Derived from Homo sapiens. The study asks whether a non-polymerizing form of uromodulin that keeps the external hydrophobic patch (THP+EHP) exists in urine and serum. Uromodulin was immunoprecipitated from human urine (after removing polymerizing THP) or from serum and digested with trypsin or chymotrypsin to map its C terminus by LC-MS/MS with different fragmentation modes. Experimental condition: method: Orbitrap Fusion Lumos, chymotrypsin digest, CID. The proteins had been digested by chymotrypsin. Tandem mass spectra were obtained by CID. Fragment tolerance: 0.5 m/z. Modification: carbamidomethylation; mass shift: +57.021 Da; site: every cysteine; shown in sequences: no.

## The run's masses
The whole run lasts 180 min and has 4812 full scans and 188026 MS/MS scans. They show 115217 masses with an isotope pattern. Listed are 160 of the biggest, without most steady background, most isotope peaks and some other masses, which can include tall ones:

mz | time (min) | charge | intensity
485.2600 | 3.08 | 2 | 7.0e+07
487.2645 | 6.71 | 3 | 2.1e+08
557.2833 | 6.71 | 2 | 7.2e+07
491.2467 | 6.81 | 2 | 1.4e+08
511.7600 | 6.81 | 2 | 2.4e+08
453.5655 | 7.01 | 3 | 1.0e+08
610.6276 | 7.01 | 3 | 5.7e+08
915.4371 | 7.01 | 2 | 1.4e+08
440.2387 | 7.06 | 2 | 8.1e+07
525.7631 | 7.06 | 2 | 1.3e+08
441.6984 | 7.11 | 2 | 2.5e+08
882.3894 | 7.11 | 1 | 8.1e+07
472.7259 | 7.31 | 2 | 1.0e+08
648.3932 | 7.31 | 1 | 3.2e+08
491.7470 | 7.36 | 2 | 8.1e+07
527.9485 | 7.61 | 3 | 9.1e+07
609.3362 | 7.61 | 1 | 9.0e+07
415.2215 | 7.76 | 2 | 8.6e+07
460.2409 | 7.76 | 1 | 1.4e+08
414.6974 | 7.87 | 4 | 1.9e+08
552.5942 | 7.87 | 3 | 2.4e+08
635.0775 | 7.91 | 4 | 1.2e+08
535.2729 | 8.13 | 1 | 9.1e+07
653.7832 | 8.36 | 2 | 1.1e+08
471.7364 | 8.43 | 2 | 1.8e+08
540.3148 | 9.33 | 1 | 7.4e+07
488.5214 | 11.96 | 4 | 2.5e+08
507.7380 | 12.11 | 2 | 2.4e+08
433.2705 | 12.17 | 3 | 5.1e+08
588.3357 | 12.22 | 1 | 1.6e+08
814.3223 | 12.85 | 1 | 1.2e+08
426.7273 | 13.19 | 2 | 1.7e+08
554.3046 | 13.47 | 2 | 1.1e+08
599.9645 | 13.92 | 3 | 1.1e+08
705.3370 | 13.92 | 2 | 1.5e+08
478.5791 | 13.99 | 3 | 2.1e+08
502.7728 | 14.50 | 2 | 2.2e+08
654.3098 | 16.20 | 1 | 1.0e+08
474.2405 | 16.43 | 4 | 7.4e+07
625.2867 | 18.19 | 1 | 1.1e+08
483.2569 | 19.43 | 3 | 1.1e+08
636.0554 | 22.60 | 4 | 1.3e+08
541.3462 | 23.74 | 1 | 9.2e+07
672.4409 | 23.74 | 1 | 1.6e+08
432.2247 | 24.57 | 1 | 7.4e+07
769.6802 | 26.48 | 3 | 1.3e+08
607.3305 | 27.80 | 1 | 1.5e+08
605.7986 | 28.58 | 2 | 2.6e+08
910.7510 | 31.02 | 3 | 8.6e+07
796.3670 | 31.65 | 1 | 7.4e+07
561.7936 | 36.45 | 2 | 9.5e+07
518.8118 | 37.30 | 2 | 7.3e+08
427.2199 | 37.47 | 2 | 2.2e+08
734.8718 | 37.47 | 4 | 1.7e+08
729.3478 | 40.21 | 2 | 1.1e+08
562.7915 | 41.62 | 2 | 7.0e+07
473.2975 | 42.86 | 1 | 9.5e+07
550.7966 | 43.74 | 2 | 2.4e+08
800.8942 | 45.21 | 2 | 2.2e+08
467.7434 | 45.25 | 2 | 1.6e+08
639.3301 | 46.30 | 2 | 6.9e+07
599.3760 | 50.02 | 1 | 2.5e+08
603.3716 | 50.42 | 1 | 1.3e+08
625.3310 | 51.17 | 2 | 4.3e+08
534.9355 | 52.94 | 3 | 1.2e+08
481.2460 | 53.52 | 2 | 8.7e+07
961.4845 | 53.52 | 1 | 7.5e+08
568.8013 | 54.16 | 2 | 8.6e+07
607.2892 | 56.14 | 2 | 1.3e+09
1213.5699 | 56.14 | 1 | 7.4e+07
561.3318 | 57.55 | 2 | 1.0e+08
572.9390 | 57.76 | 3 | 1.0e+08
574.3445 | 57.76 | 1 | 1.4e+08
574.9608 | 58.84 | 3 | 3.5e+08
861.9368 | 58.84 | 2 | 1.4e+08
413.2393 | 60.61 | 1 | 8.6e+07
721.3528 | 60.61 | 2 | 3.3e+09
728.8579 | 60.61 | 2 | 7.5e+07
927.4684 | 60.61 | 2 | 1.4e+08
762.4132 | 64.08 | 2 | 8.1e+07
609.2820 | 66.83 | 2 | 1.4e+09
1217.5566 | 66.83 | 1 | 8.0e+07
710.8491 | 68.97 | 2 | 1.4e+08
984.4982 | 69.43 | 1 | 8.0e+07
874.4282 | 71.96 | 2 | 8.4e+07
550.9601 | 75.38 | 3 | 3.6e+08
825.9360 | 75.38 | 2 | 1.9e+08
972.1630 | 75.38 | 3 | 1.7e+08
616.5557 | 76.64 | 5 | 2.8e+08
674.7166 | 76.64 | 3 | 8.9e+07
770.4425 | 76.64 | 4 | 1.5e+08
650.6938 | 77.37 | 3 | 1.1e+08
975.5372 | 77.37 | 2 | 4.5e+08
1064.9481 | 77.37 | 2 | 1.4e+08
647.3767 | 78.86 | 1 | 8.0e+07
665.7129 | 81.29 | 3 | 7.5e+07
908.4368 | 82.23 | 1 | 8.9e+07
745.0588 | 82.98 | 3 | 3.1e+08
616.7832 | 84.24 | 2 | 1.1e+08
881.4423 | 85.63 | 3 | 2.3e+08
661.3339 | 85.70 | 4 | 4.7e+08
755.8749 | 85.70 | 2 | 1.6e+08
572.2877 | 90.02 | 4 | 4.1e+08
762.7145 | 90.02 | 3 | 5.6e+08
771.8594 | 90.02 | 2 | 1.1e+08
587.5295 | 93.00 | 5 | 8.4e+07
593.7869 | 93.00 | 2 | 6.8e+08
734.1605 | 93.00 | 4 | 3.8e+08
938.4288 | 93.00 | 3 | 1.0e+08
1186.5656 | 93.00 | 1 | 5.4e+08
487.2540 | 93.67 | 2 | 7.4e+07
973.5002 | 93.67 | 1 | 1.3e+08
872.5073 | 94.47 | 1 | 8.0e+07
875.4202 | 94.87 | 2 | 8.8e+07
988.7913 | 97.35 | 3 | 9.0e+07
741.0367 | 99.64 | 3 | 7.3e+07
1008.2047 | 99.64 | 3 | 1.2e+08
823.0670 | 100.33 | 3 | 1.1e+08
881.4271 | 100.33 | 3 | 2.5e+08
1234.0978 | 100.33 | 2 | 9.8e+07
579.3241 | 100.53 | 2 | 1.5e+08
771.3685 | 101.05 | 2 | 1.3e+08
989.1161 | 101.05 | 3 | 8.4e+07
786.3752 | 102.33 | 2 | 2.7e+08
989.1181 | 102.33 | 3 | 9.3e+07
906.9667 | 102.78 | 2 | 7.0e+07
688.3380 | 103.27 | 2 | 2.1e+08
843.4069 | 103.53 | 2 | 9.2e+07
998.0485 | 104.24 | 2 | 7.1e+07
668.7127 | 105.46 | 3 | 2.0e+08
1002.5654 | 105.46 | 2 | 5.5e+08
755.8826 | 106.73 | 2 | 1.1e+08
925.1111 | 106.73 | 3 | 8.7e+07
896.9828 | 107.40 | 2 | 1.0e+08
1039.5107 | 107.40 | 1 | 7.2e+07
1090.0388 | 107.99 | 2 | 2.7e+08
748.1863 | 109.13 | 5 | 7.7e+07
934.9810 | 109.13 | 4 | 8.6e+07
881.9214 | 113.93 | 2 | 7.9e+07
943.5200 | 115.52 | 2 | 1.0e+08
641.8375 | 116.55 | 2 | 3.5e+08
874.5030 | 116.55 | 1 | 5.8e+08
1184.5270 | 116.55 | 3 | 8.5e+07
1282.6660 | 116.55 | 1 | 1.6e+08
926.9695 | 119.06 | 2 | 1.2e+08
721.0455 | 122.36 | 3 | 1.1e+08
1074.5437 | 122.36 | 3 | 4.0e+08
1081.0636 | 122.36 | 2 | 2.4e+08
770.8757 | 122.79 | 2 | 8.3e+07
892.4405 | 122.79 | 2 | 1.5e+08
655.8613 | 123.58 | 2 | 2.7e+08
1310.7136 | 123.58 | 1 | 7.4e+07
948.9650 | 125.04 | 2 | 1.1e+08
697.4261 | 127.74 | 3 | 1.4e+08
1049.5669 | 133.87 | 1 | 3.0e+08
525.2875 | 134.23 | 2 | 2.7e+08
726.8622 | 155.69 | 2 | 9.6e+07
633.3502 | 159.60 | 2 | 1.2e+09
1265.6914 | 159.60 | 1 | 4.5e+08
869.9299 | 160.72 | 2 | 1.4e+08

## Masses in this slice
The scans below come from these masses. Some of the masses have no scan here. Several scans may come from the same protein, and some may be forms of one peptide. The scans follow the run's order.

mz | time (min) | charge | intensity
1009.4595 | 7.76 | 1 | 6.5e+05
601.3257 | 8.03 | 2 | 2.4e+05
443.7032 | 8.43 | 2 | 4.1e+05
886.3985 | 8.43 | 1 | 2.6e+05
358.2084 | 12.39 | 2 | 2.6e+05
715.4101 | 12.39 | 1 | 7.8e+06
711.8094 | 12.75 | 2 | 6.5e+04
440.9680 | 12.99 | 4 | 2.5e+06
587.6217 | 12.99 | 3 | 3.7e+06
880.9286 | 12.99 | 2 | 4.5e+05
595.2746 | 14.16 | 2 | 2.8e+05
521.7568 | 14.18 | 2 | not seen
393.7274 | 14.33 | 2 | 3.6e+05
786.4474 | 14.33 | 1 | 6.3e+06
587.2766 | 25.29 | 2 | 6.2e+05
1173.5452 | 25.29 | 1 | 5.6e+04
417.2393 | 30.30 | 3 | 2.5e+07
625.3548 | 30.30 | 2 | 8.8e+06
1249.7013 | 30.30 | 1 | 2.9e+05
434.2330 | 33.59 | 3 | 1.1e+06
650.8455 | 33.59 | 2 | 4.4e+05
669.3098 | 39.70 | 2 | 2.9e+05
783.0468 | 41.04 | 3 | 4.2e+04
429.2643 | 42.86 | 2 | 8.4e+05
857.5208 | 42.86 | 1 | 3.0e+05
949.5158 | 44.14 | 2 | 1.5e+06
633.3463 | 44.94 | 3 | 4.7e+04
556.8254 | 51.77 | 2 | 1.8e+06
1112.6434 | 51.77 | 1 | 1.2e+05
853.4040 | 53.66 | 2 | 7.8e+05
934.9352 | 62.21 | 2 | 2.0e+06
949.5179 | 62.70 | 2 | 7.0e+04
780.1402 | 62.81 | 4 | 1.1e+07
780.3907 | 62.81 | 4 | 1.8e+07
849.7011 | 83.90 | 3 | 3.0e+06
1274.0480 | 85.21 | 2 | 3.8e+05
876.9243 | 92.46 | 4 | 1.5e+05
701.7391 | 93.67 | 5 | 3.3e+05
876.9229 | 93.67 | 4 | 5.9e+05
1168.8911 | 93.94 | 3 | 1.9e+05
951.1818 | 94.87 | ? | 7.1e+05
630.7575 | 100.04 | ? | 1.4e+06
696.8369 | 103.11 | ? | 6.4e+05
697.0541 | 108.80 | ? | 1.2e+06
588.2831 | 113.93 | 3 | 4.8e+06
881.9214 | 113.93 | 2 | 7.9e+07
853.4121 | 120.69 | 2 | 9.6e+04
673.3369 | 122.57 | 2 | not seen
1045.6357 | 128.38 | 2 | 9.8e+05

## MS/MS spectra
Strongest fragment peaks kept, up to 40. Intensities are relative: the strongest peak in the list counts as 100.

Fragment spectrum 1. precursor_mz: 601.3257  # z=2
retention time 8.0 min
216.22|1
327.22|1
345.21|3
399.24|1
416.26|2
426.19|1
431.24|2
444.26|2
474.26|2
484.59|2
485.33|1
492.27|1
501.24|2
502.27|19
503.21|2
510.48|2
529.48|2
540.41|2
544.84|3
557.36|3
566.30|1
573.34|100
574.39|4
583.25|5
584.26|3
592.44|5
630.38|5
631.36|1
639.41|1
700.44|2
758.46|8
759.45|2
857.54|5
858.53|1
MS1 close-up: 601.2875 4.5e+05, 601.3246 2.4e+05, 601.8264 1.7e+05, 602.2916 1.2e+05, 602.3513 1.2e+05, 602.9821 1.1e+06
What each peak is: {"502.27": "y5", "630.38": "y6", "758.46": "y7", "857.54": "y8", "345.21": "b4", "444.26": "b5", "700.44": "b7", "592.44": "precursor-18^2+", "503.21": "y5 iso1", "631.36": "y6 iso1", "759.45": "y7 iso1", "858.53": "y8 iso1"}
Possible peptides:
1) SGAEVKKPGESL: 99%

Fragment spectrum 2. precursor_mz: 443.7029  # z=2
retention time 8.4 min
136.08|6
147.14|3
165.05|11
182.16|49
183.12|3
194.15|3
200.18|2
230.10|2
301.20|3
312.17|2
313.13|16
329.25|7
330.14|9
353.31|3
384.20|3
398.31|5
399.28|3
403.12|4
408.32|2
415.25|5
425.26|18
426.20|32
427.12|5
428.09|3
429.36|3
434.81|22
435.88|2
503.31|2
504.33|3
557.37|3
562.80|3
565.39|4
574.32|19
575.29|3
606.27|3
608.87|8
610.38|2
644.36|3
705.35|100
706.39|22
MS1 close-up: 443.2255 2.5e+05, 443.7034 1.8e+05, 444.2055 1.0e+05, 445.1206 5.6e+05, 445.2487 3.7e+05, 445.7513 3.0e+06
What each peak is: {"182.16": "y1", "313.13": "y2", "200.18": "b2", "503.31": "b5", "574.32": "b6", "705.35": "b7", "165.05": "y1-17", "557.37": "b6-17", "434.81": "precursor-18^2+", "136.08": "imm(Y)", "575.29": "b6 iso1", "706.39": "b7 iso1"}
Possible peptides:
1) KASDTAMY: 99%

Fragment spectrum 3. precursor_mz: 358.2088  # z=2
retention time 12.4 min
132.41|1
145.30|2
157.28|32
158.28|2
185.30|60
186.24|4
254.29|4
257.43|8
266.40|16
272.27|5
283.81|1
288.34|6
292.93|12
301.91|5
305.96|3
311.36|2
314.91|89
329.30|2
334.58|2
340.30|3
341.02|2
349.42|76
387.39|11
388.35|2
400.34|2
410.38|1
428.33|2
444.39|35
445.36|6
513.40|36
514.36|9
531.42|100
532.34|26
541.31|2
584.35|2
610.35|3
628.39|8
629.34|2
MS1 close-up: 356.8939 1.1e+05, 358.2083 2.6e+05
What each peak is: {"288.34": "y2", "387.39": "y3", "444.39": "y4", "531.42": "y5", "266.40": "y5^2+", "628.39": "y6", "314.91": "y6^2+", "185.30": "b2", "272.27": "b3", "428.33": "b5", "584.35": "b6", "292.93": "b6^2+", "257.43": "y5-18^2+", "254.29": "b3-18", "157.28": "a2", "400.34": "a5", "349.42": "precursor-18^2+", "388.35": "y3 iso1", "445.36": "y4 iso1", "532.34": "y5 iso1", "629.34": "y6 iso1"}
Possible peptides:
1) SPSGVRL: 99%

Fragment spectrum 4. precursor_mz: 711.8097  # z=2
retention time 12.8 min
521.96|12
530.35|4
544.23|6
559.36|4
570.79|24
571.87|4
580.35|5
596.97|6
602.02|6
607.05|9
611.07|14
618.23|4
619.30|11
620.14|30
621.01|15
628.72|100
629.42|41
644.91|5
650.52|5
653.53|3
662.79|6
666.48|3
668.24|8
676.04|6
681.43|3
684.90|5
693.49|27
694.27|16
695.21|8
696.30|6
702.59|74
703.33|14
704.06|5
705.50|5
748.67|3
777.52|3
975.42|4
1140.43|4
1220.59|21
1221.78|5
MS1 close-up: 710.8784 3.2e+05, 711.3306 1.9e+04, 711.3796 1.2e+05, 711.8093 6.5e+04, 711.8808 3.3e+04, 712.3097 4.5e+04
What each peak is: {"559.36": "b4", "975.42": "b9", "1220.59": "b12", "611.07": "b12^2+", "702.59": "precursor-18^2+", "1221.78": "b12 iso1"}
Possible peptides:
1) CRELGCGAASGTPS: 30%
2) anything else: 70%

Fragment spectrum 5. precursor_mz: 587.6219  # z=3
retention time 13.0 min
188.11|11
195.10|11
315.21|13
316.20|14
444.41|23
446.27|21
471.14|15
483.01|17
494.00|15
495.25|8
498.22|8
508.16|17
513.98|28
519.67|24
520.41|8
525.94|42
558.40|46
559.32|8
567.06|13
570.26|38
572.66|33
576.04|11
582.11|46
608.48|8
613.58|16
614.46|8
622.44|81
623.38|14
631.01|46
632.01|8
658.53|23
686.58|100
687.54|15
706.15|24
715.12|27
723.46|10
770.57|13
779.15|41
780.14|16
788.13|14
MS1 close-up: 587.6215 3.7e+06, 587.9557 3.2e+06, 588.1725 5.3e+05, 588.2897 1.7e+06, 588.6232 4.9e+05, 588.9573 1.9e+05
What each peak is: {"658.53": "y11^2+", "446.27": "b3", "444.41": "b7^2+", "558.40": "b9^2+", "622.44": "b10^2+", "686.58": "b11^2+", "715.12": "b12^2+", "779.15": "b13^2+", "316.20": "y2-17"}
Possible peptides:
1) RCEGRVEVEQKGQW: 99%

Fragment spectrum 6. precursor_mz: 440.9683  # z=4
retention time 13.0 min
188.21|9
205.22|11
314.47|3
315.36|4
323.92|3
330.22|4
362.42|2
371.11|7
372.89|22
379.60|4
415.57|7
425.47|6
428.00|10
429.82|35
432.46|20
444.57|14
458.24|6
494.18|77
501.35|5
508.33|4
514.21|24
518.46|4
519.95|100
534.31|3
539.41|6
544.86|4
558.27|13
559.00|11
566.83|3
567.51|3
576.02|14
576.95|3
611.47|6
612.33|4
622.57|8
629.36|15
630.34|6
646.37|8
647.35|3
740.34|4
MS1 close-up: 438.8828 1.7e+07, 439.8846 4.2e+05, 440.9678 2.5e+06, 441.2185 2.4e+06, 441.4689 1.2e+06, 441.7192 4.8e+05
What each peak is: {"205.22": "y1", "518.46": "y4", "646.37": "y5", "444.57": "b7^2+", "494.18": "b8^2+", "558.27": "b9^2+", "372.89": "b9^3+", "519.95": "b13^3+", "629.36": "y5-17", "740.34": "b6-18", "630.34": "y5-17 iso1", "647.35": "y5 iso1"}
Possible peptides:
1) RCEGRVEVEQKGQW: 99%

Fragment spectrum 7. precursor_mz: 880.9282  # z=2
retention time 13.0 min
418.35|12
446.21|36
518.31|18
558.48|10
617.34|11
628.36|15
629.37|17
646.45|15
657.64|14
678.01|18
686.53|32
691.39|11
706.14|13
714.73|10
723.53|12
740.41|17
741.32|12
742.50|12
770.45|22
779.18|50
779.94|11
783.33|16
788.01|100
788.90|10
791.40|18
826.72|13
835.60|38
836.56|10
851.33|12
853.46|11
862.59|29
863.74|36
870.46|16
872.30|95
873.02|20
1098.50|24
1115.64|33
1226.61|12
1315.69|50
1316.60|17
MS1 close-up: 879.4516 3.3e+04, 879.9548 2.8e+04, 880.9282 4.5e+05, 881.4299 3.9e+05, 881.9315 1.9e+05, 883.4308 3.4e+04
Same neutral mass as scan 5, in a different charge state and at about the same time. Shared peaks include scan 5's b3, b9^2+, b11^2+ and b13^2+.
What each peak is: {"518.31": "y4", "646.45": "y5", "1315.69": "y11", "446.21": "b3", "1115.64": "b9", "558.48": "b9^2+", "686.53": "b11^2+", "779.18": "b13^2+", "628.36": "y5-18", "629.37": "y5-17", "740.41": "b6-18", "870.46": "b7-17", "1098.50": "b9-17", "1226.61": "b10-17", "418.35": "a3", "872.30": "precursor-18^2+", "1316.60": "y11 iso1"}
Possible peptides:
1) RCEGRVEVEQKGQW: 99%

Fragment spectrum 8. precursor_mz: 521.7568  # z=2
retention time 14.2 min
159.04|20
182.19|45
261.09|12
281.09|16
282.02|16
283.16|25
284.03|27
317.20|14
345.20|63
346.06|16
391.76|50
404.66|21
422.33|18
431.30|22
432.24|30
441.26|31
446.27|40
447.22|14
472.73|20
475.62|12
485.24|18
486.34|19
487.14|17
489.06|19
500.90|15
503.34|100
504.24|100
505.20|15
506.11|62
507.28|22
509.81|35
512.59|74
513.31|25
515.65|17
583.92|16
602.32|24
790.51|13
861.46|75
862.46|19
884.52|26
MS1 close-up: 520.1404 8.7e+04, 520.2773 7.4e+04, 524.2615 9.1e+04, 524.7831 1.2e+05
What each peak is: {"182.19": "y1", "441.26": "y4", "884.52": "y8", "159.04": "b2", "489.06": "b5", "602.32": "b6", "345.20": "b7^2+", "790.51": "b8", "861.46": "b9", "512.59": "precursor-18^2+", "862.46": "b9 iso1"}
Possible peptides:
1) SADKSISTAY: 99%

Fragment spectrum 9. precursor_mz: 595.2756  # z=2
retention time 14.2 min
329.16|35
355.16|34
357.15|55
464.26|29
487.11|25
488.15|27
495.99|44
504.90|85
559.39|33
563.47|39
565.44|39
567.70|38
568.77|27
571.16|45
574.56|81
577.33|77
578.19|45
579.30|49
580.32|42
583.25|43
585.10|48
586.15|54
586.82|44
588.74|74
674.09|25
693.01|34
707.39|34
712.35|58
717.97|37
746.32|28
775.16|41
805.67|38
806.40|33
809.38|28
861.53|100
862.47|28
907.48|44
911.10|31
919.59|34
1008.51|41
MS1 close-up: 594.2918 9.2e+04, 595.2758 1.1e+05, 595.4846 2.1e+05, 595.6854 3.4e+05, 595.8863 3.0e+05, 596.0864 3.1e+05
What each peak is: {"329.16": "y2", "487.11": "b5", "574.56": "b6", "861.53": "b9", "1008.51": "b10", "586.15": "precursor-18^2+", "862.47": "b9 iso1"}
Possible peptides:
1) SSLKASDTAM[+15.9949]Y: 60%
2) anything else: 40%

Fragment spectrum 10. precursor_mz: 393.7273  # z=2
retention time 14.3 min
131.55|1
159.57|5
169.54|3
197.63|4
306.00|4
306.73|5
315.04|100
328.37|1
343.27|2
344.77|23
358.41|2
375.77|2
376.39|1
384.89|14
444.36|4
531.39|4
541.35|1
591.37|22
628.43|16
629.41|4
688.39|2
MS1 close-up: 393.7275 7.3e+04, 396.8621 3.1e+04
Compared with scan 3, this peptide measures about 71.04 Da heavier. The peaks in common include that scan's y4, y5, y6 and y6^2+. Moved by the same mass: scan 3's b3 to 343.27 (b4 here).
What each peak is: {"444.36": "y4", "531.39": "y5", "628.43": "y6", "315.04": "y6^2+", "358.41": "y7^2+", "343.27": "b4", "384.89": "precursor-18^2+", "629.41": "y6 iso1"}
Possible peptides:
1) ASPSGVRL: 95%

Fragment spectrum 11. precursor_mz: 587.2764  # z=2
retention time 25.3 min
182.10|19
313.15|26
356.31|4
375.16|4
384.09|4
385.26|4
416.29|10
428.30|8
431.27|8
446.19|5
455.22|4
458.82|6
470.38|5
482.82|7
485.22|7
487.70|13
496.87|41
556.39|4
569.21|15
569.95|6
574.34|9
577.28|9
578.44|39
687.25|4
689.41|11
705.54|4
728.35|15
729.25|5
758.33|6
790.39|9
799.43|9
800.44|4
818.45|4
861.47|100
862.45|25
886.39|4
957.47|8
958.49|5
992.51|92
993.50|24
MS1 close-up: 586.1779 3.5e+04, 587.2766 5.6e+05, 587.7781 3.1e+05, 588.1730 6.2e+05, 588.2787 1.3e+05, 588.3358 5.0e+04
Compared with scan 2, the neutral mass is about 287.15 Da heavier. Recurring here: that scan's y1 and y2. Moved by the same mass: that scan's b5 to 790.39 (b8 here), b6 to 861.47 (b9 here), b7 to 992.51 (b10 here).
What each peak is: {"182.10": "y1", "313.15": "y2", "384.09": "y3", "485.22": "y4", "687.25": "y6", "758.33": "y7", "886.39": "y8", "416.29": "b4", "574.34": "b6", "689.41": "b7", "790.39": "b8", "861.47": "b9", "431.27": "b9^2+", "992.51": "b10", "496.87": "b10^2+", "470.38": "b5-17", "556.39": "b6-18", "578.44": "precursor-18^2+", "862.45": "b9 iso1", "993.50": "b10 iso1"}
Possible peptides:
1) SSLKASDTAMY: 99%

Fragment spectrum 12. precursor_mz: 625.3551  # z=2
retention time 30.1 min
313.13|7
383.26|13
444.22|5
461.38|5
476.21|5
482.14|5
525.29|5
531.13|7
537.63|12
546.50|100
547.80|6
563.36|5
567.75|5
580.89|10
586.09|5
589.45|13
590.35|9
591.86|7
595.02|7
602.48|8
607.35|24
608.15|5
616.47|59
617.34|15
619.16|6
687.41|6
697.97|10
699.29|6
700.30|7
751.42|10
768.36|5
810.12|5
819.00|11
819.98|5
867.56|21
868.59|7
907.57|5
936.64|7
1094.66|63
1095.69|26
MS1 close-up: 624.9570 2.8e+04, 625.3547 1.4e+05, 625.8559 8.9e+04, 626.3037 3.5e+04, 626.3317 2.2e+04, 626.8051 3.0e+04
What each peak is: {"383.26": "y4", "546.50": "y11^2+", "768.36": "b8", "867.56": "b9", "1094.66": "b12", "537.63": "y11-18^2+", "580.89": "y12-18^2+", "751.42": "y7 or b8-17", "616.47": "precursor-18^2+", "868.59": "b9 iso1", "1095.69": "b12 iso1"}
Possible peptides:
1) ASPSGVRLVGGLH: 99%

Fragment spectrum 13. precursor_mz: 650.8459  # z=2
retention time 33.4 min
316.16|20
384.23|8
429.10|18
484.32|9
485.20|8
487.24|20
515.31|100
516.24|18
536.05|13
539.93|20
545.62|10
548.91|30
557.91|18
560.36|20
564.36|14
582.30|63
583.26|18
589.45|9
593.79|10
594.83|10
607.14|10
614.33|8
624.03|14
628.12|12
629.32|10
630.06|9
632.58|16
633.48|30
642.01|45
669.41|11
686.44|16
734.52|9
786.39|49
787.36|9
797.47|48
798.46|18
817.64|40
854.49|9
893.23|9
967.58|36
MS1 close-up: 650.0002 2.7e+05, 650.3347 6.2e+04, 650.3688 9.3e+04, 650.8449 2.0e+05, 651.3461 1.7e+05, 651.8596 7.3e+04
What each peak is: {"786.39": "y7", "384.23": "b3", "515.31": "b4", "669.41": "b6", "797.47": "b7", "854.49": "b8", "967.58": "b9", "316.16": "y2-18", "614.33": "y5-18", "487.24": "a4 or y4-17", "642.01": "precursor-18^2+", "516.24": "b4 iso1", "787.36": "y7 iso1", "798.46": "b7 iso1"}
Possible peptides:
1) VRQMPGKGLEW: 99%

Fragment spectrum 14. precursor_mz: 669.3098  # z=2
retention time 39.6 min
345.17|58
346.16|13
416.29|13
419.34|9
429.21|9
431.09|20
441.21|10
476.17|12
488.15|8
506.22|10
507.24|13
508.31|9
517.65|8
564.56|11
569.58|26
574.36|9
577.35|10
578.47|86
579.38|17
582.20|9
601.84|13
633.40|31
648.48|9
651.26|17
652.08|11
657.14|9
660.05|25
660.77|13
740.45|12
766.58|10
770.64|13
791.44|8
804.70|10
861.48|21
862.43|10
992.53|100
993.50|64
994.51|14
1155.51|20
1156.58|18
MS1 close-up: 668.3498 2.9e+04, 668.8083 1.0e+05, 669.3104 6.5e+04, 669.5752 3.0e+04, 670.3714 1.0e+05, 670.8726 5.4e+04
What each peak is: {"345.17": "y2", "476.17": "y3", "416.29": "b4", "574.36": "b6", "861.48": "b9", "992.53": "b10", "1155.51": "b11", "578.47": "b11^2+", "660.05": "precursor-18^2+", "862.43": "b9 iso1", "993.50": "b10 iso1", "1156.58": "b11 iso1"}
Possible peptides:
1) SSLKASDTAMYY with an M+1 precursor: 99%

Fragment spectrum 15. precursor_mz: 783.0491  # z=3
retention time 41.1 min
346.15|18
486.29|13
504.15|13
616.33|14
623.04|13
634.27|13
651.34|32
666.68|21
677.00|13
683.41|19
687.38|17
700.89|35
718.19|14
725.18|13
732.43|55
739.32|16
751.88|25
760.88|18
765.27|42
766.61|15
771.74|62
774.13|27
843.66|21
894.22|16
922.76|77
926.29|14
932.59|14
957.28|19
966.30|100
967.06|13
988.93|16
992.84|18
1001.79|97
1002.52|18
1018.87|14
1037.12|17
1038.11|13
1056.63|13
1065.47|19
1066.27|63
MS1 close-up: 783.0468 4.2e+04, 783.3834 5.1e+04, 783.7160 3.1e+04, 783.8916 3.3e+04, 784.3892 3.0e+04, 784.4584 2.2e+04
What each peak is: {"732.43": "y6", "926.29": "y8", "666.68": "y11^2+", "751.88": "y13^2+", "843.66": "y15^2+", "894.22": "y16^2+", "922.76": "y17^2+", "966.30": "y18^2+", "1001.79": "y19^2+", "1065.47": "y21^2+", "346.15": "b4", "504.15": "b6", "1056.63": "y21-18^2+", "634.27": "a8", "1037.12": "b21^2+ or y20^2+"}
Possible peptides:
1) GCGAASGTPSGILYEPPAEKEQK: 99%

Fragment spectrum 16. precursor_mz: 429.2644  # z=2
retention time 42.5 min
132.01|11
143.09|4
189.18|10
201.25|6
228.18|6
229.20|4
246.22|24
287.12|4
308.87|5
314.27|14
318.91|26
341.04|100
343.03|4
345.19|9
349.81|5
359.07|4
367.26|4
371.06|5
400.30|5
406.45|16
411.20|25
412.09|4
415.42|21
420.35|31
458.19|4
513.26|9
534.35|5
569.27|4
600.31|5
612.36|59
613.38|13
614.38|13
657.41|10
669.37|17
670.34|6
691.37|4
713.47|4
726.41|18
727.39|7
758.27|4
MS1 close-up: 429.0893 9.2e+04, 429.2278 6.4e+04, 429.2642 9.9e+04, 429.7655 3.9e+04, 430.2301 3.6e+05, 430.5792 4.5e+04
What each peak is: {"132.01": "y1", "189.18": "y2", "246.22": "y3", "345.19": "y4", "458.19": "y5", "614.38": "y6", "713.47": "y7", "400.30": "b4", "513.26": "b5", "612.36": "b6", "669.37": "b7", "726.41": "b8", "228.18": "y3-18", "420.35": "precursor-18^2+", "613.38": "b6 iso1", "670.34": "b7 iso1", "727.39": "b8 iso1"}
Possible peptides:
1) SGVRLVGGL: 99%

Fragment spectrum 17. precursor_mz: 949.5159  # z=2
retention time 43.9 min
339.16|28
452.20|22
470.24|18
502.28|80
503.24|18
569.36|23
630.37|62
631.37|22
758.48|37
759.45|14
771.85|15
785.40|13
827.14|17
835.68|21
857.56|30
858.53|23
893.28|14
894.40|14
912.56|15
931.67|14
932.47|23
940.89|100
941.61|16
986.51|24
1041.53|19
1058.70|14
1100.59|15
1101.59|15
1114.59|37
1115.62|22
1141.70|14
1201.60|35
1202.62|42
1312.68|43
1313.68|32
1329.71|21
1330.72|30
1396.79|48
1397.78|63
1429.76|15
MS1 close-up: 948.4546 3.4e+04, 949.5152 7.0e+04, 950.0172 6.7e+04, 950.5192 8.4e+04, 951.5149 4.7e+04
Relative to scan 1, the neutral mass is about 696.38 Da heavier. Recurring here: that scan's y5, y6, y7 and y8. Shifted by that mass: scan 1's b4 to 1041.53 (b10 here), b7 to 1396.79 (b13 here).
What each peak is: {"502.28": "y5", "630.37": "y6", "758.48": "y7", "857.56": "y8", "986.51": "y9", "1114.59": "y11", "1201.60": "y12", "1329.71": "y13", "835.68": "y16^2+", "470.24": "b4", "569.36": "b5", "912.56": "b9", "1041.53": "b10", "1396.79": "b13", "1312.68": "y13-17", "339.16": "b3-18", "452.20": "b4-18", "940.89": "precursor-18^2+", "503.24": "y5 iso1", "631.37": "y6 iso1", "759.45": "y7 iso1", "1115.62": "y11 iso1", "1313.68": "y13-17 iso1"}
Possible peptides:
1) EVQLVQSGAEVKKPGESL: 99%

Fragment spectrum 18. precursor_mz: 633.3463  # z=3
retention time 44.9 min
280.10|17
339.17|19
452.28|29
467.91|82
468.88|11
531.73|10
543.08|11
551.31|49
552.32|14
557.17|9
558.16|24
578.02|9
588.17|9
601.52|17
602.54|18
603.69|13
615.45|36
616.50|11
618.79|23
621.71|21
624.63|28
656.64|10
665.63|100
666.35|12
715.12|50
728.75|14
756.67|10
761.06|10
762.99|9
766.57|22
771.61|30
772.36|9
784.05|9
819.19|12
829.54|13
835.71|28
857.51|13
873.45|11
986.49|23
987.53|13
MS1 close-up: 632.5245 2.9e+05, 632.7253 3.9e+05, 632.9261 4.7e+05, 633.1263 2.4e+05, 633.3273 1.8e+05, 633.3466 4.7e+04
The same neutral mass as scan 17, at another charge. Shared peaks include that scan's y8, y9 and y16^2+.
What each peak is: {"857.51": "y8", "986.49": "y9", "558.16": "y11^2+", "601.52": "y12^2+", "665.63": "y13^2+", "715.12": "y14^2+", "771.61": "y15^2+", "835.71": "y16^2+", "339.17": "b3-18", "452.28": "b4-18", "551.31": "b5-18", "987.53": "y9 iso1"}
Possible peptides:
1) EVQLVQSGAEVKKPGESL: 90%

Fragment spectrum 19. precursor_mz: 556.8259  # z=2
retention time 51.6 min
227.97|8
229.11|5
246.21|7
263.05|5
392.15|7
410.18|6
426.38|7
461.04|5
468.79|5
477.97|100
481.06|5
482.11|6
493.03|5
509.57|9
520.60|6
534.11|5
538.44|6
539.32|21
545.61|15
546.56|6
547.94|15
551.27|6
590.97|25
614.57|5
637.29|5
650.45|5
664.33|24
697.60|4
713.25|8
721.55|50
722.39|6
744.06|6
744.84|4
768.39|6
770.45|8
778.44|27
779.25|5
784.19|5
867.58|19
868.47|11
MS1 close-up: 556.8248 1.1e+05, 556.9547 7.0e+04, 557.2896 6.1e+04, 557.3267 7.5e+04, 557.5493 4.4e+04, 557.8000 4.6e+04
Compared with scan 12, this peptide measures about 137.06 Da lighter. Recurring here: that scan's b8 and b9. Shifted by that mass, divided by the ion's charge: scan 12's y4 to 246.21 (y3 here), y11^2+ to 477.97 (y10^2+ here).
What each peak is: {"246.21": "y3", "713.25": "y7", "770.45": "y8", "477.97": "y10^2+", "768.39": "b8", "867.58": "b9", "637.29": "b7-18", "227.97": "a3 or y3-18", "547.94": "precursor-18^2+", "868.47": "b9 iso1"}
Possible peptides:
1) ASPSGVRLVGGL: 99%

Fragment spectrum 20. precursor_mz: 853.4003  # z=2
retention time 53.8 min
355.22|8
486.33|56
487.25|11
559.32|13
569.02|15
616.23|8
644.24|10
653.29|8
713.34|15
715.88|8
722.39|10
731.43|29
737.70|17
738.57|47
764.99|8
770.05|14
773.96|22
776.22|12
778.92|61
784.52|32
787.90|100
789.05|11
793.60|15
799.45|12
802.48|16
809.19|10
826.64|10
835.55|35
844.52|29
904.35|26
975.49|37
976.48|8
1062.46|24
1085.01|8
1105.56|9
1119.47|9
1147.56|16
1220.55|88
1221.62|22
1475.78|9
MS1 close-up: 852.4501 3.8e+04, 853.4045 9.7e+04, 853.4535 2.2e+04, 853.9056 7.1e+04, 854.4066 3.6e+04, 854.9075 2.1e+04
What each peak is: {"486.33": "y5", "731.43": "y8", "802.48": "y9", "1147.56": "y13", "559.32": "b4", "616.23": "b5", "776.22": "b6", "904.35": "b8", "975.49": "b9", "1062.46": "b10", "1119.47": "b11", "1220.55": "b12", "787.90": "b16^2+", "713.34": "y8-18", "778.92": "b16-18^2+", "844.52": "precursor-18^2+", "487.25": "y5 iso1", "976.48": "b9 iso1", "1221.62": "b12 iso1"}
Possible peptides:
1) CRELGCGAASGTPSGIL: 90%

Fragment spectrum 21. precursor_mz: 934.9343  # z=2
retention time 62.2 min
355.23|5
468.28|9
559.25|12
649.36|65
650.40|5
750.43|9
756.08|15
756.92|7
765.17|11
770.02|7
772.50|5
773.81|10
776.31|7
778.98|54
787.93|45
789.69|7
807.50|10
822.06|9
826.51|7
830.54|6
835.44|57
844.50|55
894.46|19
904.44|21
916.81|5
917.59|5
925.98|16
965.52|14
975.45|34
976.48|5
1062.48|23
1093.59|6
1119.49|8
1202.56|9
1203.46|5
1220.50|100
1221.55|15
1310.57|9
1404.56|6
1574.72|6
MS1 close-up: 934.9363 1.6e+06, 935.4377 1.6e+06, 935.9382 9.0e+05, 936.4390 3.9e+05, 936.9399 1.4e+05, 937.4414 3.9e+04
Compared with scan 20, the neutral mass is about 163.07 Da heavier. Recurring here: scan 20's b4, b6, b8, b9, b10, b11, b12 and b16^2+. Moved by the same mass: that scan's y5 to 649.36 (y6 here), y8 to 894.46 (y9 here), y9 to 965.52 (y10 here), y13 to 1310.57 (y14 here).
What each peak is: {"649.36": "y6", "750.43": "y7", "807.50": "y8", "894.46": "y9", "965.52": "y10", "1093.59": "y12", "1310.57": "y14", "559.25": "b4", "776.31": "b6", "904.44": "b8", "975.45": "b9", "1062.48": "b10", "1119.49": "b11", "1220.50": "b12", "1404.56": "b14", "1574.72": "b16", "787.93": "b16^2+", "844.50": "b17^2+", "1202.56": "b12-18", "778.98": "b16-18^2+", "835.44": "b17-18^2+", "925.98": "precursor-18^2+", "650.40": "y6 iso1", "976.48": "b9 iso1", "1221.55": "b12 iso1"}
Possible peptides:
1) CRELGCGAASGTPSGILY: 99%

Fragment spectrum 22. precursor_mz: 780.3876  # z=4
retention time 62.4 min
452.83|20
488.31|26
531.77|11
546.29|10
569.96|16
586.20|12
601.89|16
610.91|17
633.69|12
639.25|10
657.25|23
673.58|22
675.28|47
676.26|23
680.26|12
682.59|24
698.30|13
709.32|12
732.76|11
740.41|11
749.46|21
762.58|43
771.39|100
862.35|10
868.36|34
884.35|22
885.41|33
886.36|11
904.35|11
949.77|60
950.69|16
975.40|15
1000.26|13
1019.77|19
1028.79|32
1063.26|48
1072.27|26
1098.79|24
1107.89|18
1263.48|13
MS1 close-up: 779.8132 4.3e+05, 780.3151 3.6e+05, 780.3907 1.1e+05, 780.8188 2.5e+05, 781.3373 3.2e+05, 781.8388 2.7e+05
What each peak is: {"569.96": "y10^2+", "949.77": "y17^2+", "633.69": "y17^3+", "1000.26": "y18^2+", "1028.79": "y19^2+", "1072.27": "y20^2+", "1107.89": "y21^2+", "762.58": "y22^3+", "904.35": "b8", "452.83": "b8^2+", "975.40": "b9", "488.31": "b9^2+", "531.77": "b10^2+", "610.91": "b12^2+", "1019.77": "y19-18^2+", "1063.26": "y20-18^2+", "1098.79": "y21-18^2+"}
Possible peptides:
1) CRELGCGAASGTPSGILYEPPAEKEQKVL with an M+1 precursor: 75%
2) CRELGCGAASGTPSGILYEPPAEKEQ[+0.9840]KVL: 10%
3) anything else: 15%

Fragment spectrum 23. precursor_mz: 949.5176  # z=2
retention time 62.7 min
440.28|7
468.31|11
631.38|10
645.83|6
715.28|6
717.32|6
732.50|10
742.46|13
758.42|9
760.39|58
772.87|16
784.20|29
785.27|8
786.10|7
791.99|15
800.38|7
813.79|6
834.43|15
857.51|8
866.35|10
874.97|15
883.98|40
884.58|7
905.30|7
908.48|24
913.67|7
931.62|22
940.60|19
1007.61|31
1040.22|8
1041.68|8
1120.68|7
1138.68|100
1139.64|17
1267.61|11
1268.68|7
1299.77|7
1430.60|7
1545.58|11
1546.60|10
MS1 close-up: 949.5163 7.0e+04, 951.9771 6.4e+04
What each peak is: {"1041.68": "y9", "1138.68": "y10", "1267.61": "y11", "772.87": "y13^2+", "468.31": "b5", "631.38": "b6", "760.39": "b7", "857.51": "b8", "834.43": "b15^2+", "883.98": "b16^2+", "1120.68": "y10-18", "742.46": "b7-18", "1007.61": "b10-18", "440.28": "a5", "732.50": "a7", "940.60": "precursor-18^2+", "1139.64": "y10 iso1", "1268.68": "y11 iso1"}
Possible peptides:
1) PSGILYEPPAEKEQKVL: 90%

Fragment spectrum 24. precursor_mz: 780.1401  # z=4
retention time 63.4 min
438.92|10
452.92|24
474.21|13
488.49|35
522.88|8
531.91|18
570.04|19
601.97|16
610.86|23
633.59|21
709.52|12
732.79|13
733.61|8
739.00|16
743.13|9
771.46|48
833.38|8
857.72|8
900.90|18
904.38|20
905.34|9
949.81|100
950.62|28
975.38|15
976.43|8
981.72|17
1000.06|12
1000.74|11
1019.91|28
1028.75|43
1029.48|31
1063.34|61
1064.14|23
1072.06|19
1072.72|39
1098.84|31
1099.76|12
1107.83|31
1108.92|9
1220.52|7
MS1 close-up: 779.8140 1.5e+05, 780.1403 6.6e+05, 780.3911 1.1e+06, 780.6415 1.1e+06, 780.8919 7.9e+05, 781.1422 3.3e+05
Against scan 21, this peptide measures about 1248.68 Da heavier. Shared peaks include that scan's b8, b9 and b12.
What each peak is: {"570.04": "y10^2+", "857.72": "y15^2+", "900.90": "y16^2+", "949.81": "y17^2+", "633.59": "y17^3+", "1000.06": "y18^2+", "1028.75": "y19^2+", "1072.06": "y20^2+", "1107.83": "y21^2+", "739.00": "y21^3+", "833.38": "b7", "904.38": "b8", "452.92": "b8^2+", "975.38": "b9", "488.49": "b9^2+", "531.91": "b10^2+", "1220.52": "b12", "610.86": "b12^2+", "522.88": "b10-18^2+", "981.72": "b19-18^2+", "905.34": "b8 iso1", "976.43": "b9 iso1"}
Possible peptides:
1) CRELGCGAASGTPSGILYEPPAEKEQKVL: 90%

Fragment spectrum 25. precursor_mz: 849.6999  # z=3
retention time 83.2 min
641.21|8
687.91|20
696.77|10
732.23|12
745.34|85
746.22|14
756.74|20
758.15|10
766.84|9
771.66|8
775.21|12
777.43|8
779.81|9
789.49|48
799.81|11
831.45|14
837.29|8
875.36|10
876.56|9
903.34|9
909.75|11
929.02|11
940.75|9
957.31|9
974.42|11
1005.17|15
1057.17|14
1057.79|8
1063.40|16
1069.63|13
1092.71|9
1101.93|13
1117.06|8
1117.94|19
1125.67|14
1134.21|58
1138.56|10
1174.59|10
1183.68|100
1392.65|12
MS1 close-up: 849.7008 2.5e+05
What each peak is: {"1063.40": "b10", "1392.65": "b13", "696.77": "b13^2+", "732.23": "b14^2+", "1005.17": "b18^2+", "1069.63": "b19^2+", "1134.21": "b20^2+", "1183.68": "b21^2+", "687.91": "b13-18^2+", "1174.59": "b21-18^2+"}
Possible peptides:
1) IQSVSCTGTEDTLAQCEQEEVY: 60%
2) anything else: 40%

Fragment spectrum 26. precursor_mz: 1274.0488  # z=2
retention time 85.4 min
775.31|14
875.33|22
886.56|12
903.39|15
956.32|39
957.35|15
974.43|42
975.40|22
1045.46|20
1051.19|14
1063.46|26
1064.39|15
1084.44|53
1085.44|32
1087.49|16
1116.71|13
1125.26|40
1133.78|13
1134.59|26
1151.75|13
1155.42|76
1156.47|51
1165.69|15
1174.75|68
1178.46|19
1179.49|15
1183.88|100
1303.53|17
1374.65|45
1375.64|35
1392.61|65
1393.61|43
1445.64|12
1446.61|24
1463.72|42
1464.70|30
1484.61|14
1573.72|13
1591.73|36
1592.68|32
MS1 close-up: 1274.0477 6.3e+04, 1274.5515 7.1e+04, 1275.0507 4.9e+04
What each peak is: {"956.32": "y7", "1084.44": "y8", "1155.42": "y9", "1484.61": "y12", "1063.46": "b10", "1178.46": "b11", "1392.61": "b13", "1463.72": "b14", "1591.73": "b15", "1045.46": "b10-18", "1374.65": "b13-18", "1445.64": "b14-18", "1446.61": "b14-17", "1573.72": "b15-18", "957.35": "y7 iso1", "1064.39": "b10 iso1", "1085.44": "y8 iso1", "1156.47": "y9 iso1", "1179.49": "b11 iso1", "1375.64": "b13-18 iso1", "1393.61": "b13 iso1", "1464.70": "b14 iso1", "1592.68": "b15 iso1"}
Possible peptides:
1) IQSVSCTGTEDTLAQCEQEEVY: 60%
2) anything else: 40%

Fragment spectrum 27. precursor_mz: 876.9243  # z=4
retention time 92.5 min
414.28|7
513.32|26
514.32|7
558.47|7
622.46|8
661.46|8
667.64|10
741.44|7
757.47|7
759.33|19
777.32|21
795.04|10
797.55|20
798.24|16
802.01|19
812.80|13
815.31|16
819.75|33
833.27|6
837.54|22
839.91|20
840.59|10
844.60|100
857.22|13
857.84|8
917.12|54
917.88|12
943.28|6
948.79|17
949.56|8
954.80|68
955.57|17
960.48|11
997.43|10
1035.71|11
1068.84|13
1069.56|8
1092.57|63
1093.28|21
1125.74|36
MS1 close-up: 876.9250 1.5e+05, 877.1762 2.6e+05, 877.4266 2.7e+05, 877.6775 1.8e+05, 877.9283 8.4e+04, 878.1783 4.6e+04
What each peak is: {"757.47": "y7", "840.59": "y22^3+", "622.46": "b10^2+", "667.64": "b17^3+", "759.33": "b19^3+", "954.80": "b24^3+", "997.43": "b25^3+", "1035.71": "b26^3+", "1068.84": "b27^3+", "1092.57": "b28^3+", "844.60": "y15-18^2+", "741.44": "b6-17", "797.55": "y21^3+ or b20^3+"}
Possible peptides:
1) RCEGRVEVEQKGQWGTVCDDGWDIKDVAVL: 85%
2) anything else: 15%

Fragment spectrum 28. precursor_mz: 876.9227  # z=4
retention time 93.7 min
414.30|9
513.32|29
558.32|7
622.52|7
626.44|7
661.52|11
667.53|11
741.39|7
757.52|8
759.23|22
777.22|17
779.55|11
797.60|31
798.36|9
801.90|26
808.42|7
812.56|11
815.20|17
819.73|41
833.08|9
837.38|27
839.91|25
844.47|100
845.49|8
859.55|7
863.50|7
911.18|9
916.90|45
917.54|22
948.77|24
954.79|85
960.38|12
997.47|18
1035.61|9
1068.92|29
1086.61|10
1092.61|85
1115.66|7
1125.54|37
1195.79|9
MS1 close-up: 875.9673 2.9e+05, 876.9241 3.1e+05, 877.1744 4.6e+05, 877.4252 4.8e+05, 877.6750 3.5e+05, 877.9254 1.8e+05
Same precursor as scan 27. Shared peaks include scan 27's b10^2+, b17^3+, b19^3+, b24^3+, b25^3+, b26^3+, b28^3+ and y7.
What each peak is: {"757.52": "y7", "622.52": "b10^2+", "667.53": "b17^3+", "759.23": "b19^3+", "954.79": "b24^3+", "997.47": "b25^3+", "1035.61": "b26^3+", "1092.61": "b28^3+", "1125.54": "b29^3+", "626.44": "y6-18", "844.47": "y15-18^2+", "741.39": "b6-17", "859.55": "a7", "797.60": "y21^3+ or b20^3+", "916.90": "b23^3+ or y24^3+", "1195.79": "y21^2+ or b20^2+"}
Possible peptides:
1) RCEGRVEVEQKGQWGTVCDDGWDIKDVAVL: 90%

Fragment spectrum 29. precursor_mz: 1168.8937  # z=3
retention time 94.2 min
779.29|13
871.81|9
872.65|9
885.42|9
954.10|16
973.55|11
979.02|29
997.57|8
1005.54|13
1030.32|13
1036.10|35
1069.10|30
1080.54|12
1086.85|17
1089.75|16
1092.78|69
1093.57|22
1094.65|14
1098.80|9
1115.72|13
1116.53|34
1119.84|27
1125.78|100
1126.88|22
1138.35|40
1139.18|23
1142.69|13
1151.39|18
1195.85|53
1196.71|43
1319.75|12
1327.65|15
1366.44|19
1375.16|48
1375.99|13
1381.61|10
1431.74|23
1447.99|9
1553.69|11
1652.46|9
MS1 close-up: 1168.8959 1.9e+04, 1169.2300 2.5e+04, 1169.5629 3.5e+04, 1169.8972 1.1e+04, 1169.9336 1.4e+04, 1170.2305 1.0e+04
What each peak is: {"1080.54": "b18^2+", "1138.35": "b19^2+", "1327.65": "y12-18", "1115.72": "y10 or b9", "1195.85": "y21^2+ or b20^2+"}
Possible peptides:
1) RCEGRVEVEQKGQWGTVCDDGWDIKDVAVL: 60%
2) anything else: 40%

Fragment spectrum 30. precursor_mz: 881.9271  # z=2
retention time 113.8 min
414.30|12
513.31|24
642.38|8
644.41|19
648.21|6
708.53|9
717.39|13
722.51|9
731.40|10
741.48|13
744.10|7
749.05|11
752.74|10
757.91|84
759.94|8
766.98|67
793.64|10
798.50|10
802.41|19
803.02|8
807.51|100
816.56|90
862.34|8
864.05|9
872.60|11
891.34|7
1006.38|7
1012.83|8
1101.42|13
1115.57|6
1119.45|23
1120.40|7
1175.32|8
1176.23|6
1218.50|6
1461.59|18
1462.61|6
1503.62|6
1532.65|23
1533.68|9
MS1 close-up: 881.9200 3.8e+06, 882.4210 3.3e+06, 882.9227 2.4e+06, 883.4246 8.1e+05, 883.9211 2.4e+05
What each peak is: {"644.41": "y6", "872.60": "y8", "1115.57": "y10", "803.02": "y14^2+", "648.21": "b6", "891.34": "b8", "1006.38": "b9", "1119.45": "b10", "1461.59": "b13", "731.40": "b13^2+", "1532.65": "b14", "766.98": "b14^2+", "816.56": "b15^2+", "1101.42": "b10-18", "722.51": "b13-18^2+", "757.91": "b14-18^2+", "807.51": "b15-18^2+", "1120.40": "b10 iso1", "1462.61": "b13 iso1", "1533.68": "b14 iso1"}
Possible peptides:
1) GTVCDDGWDIKDVAVL: 90%

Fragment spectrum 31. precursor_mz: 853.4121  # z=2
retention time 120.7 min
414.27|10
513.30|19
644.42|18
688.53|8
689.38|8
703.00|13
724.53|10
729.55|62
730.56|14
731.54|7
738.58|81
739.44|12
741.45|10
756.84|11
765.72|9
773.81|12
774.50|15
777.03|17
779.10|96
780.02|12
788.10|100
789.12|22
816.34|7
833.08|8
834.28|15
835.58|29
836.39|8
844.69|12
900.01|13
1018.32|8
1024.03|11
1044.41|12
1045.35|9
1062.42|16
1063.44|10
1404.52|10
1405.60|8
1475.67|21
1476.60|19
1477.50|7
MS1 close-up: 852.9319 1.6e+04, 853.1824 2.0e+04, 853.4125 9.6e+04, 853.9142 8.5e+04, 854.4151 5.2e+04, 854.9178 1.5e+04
Compared with scan 30, this peptide measures about 57.03 Da lighter. Shared peaks include that scan's y6. Shifted by that mass, divided by the ion's charge: that scan's b8 to 834.28 (b7 here), b10 to 1062.42 (b9 here), b13 to 1404.52 (b12 here), b13^2+ to 703.00 (b12^2+ here), b14 to 1475.67 (b13 here).
What each peak is: {"644.42": "y6", "834.28": "b7", "1062.42": "b9", "1404.52": "b12", "703.00": "b12^2+", "1475.67": "b13", "738.58": "b13^2+", "788.10": "b14^2+", "816.34": "b7-18", "1044.41": "b9-18", "729.55": "b13-18^2+", "779.10": "b14-18^2+", "844.69": "precursor-18^2+", "1045.35": "b9-18 iso1", "1063.44": "b9 iso1", "1405.60": "b12 iso1", "1476.60": "b13 iso1"}
Possible peptides:
1) TVCDDGWDIKDVAVL: 90%

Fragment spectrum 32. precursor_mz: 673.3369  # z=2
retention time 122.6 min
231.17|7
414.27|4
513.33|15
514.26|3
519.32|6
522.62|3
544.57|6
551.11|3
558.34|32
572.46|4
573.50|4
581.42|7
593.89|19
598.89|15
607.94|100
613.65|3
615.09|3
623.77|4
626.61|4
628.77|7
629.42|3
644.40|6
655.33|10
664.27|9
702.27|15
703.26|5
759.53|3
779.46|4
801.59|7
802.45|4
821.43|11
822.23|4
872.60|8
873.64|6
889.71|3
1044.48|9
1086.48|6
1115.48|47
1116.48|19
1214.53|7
Relative to scan 31, this peptide measures about 360.15 Da lighter. Recurring here: scan 31's y6. Moved by the same mass, divided by the ion's charge: scan 31's b9 to 702.27 (b6 here), b12 to 1044.48 (b9 here), b14^2+ to 607.94 (b11^2+ here).
What each peak is: {"231.17": "y2", "644.40": "y6", "872.60": "y8", "702.27": "b6", "1044.48": "b9", "1214.53": "b11", "607.94": "b11^2+", "598.89": "b11-18^2+", "558.34": "y10^2+ or b10^2+", "1115.48": "b10 or y10", "664.27": "precursor-18^2+", "703.26": "b6 iso1"}
Possible peptides:
1) DDGWDIKDVAVL: 98%

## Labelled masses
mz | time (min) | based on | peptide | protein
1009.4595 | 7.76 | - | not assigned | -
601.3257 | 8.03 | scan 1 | SGAEVKKPGESL | IGHV5-51 (or a close relative)
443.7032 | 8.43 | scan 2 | KASDTAMY | IGHV5-51 (or a close relative)
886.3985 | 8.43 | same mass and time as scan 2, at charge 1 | KASDTAMY | IGHV5-51 (or a close relative)
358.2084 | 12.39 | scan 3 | SPSGVRL | CD5L
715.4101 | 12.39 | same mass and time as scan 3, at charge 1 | SPSGVRL | CD5L
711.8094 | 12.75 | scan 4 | CRELGCGAASGTPS (only a guess) | CD5L, if the peptide is right
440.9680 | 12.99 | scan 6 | RCEGRVEVEQKGQW | CD5L
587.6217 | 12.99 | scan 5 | RCEGRVEVEQKGQW | CD5L
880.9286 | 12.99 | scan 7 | RCEGRVEVEQKGQW | CD5L
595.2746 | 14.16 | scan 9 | SSLKASDTAM[+15.9949]Y (uncertain) | IGHV5-51 (or a close relative), if the peptide is right
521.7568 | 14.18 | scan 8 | SADKSISTAY | IGHV5-51 (or a close relative)
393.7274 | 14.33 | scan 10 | ASPSGVRL | CD5L
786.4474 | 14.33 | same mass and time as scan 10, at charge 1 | ASPSGVRL | CD5L
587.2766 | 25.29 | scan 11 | SSLKASDTAMY | IGHV5-51 (or a close relative)
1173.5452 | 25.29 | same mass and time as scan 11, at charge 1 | SSLKASDTAMY | IGHV5-51 (or a close relative)
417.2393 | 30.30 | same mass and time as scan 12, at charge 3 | ASPSGVRLVGGLH | CD5L
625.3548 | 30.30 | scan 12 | ASPSGVRLVGGLH | CD5L
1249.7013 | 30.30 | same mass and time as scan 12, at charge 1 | ASPSGVRLVGGLH | CD5L
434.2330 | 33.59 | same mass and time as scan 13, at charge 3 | VRQMPGKGLEW | IGHV5-51 (or a close relative)
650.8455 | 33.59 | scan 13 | VRQMPGKGLEW | IGHV5-51 (or a close relative)
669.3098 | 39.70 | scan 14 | SSLKASDTAMYY with an M+1 precursor | IGHV5-51 (or a close relative)
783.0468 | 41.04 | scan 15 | GCGAASGTPSGILYEPPAEKEQK | CD5L
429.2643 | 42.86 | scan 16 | SGVRLVGGL | CD5L
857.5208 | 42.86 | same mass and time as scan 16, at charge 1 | SGVRLVGGL | CD5L
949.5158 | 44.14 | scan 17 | EVQLVQSGAEVKKPGESL | IGHV5-51 (or a close relative)
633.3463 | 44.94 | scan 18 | EVQLVQSGAEVKKPGESL | IGHV5-51 (or a close relative)
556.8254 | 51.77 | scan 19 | ASPSGVRLVGGL | CD5L
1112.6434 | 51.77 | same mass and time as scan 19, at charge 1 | ASPSGVRLVGGL | CD5L
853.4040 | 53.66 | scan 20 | CRELGCGAASGTPSGIL | CD5L
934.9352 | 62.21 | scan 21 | CRELGCGAASGTPSGILY | CD5L
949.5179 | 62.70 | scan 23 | PSGILYEPPAEKEQKVL | CD5L
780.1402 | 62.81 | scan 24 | CRELGCGAASGTPSGILYEPPAEKEQKVL | CD5L
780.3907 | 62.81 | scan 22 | CRELGCGAASGTPSGILYEPPAEKEQKVL with an M+1 precursor (uncertain) | CD5L, if the peptide is right
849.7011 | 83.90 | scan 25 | IQSVSCTGTEDTLAQCEQEEVY (uncertain) | CD5L, if the peptide is right
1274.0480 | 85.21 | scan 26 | IQSVSCTGTEDTLAQCEQEEVY (uncertain) | CD5L, if the peptide is right
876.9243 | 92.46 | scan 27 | RCEGRVEVEQKGQWGTVCDDGWDIKDVAVL | CD5L
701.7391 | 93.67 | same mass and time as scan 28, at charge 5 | RCEGRVEVEQKGQWGTVCDDGWDIKDVAVL | CD5L
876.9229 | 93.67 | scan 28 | RCEGRVEVEQKGQWGTVCDDGWDIKDVAVL | CD5L
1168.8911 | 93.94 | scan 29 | RCEGRVEVEQKGQWGTVCDDGWDIKDVAVL (uncertain) | CD5L, if the peptide is right
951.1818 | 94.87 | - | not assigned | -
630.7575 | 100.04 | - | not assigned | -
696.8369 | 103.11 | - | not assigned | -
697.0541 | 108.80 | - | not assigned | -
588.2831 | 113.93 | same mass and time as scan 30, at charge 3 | GTVCDDGWDIKDVAVL | CD5L
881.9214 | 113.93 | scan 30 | GTVCDDGWDIKDVAVL | CD5L
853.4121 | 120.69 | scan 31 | TVCDDGWDIKDVAVL | CD5L
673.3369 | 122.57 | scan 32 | DDGWDIKDVAVL | CD5L
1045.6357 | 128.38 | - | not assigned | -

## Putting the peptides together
- Scans 1, 2, 8, 11, 13, 14, 17 and 18: 7 peptides of Immunoglobulin heavy variable 5-51 (IGHV5-51, A0A0C4DH38). These scans cover residues 20-37, 56-66, 90-99 and 103-114 of its 117 residues. Each could also come from a close relative. Scan 9 may belong here too.
- Scans 3, 5, 6, 7, 10, 12, 15, 16, 19, 20, 21, 23, 24, 27, 28, 30, 31 and 32: 15 peptides of CD5 antigen-like (CD5L, O43866). These scans cover residues 19-90 of its 347 residues. Scans 4, 22, 25, 26 and 29 may belong here too.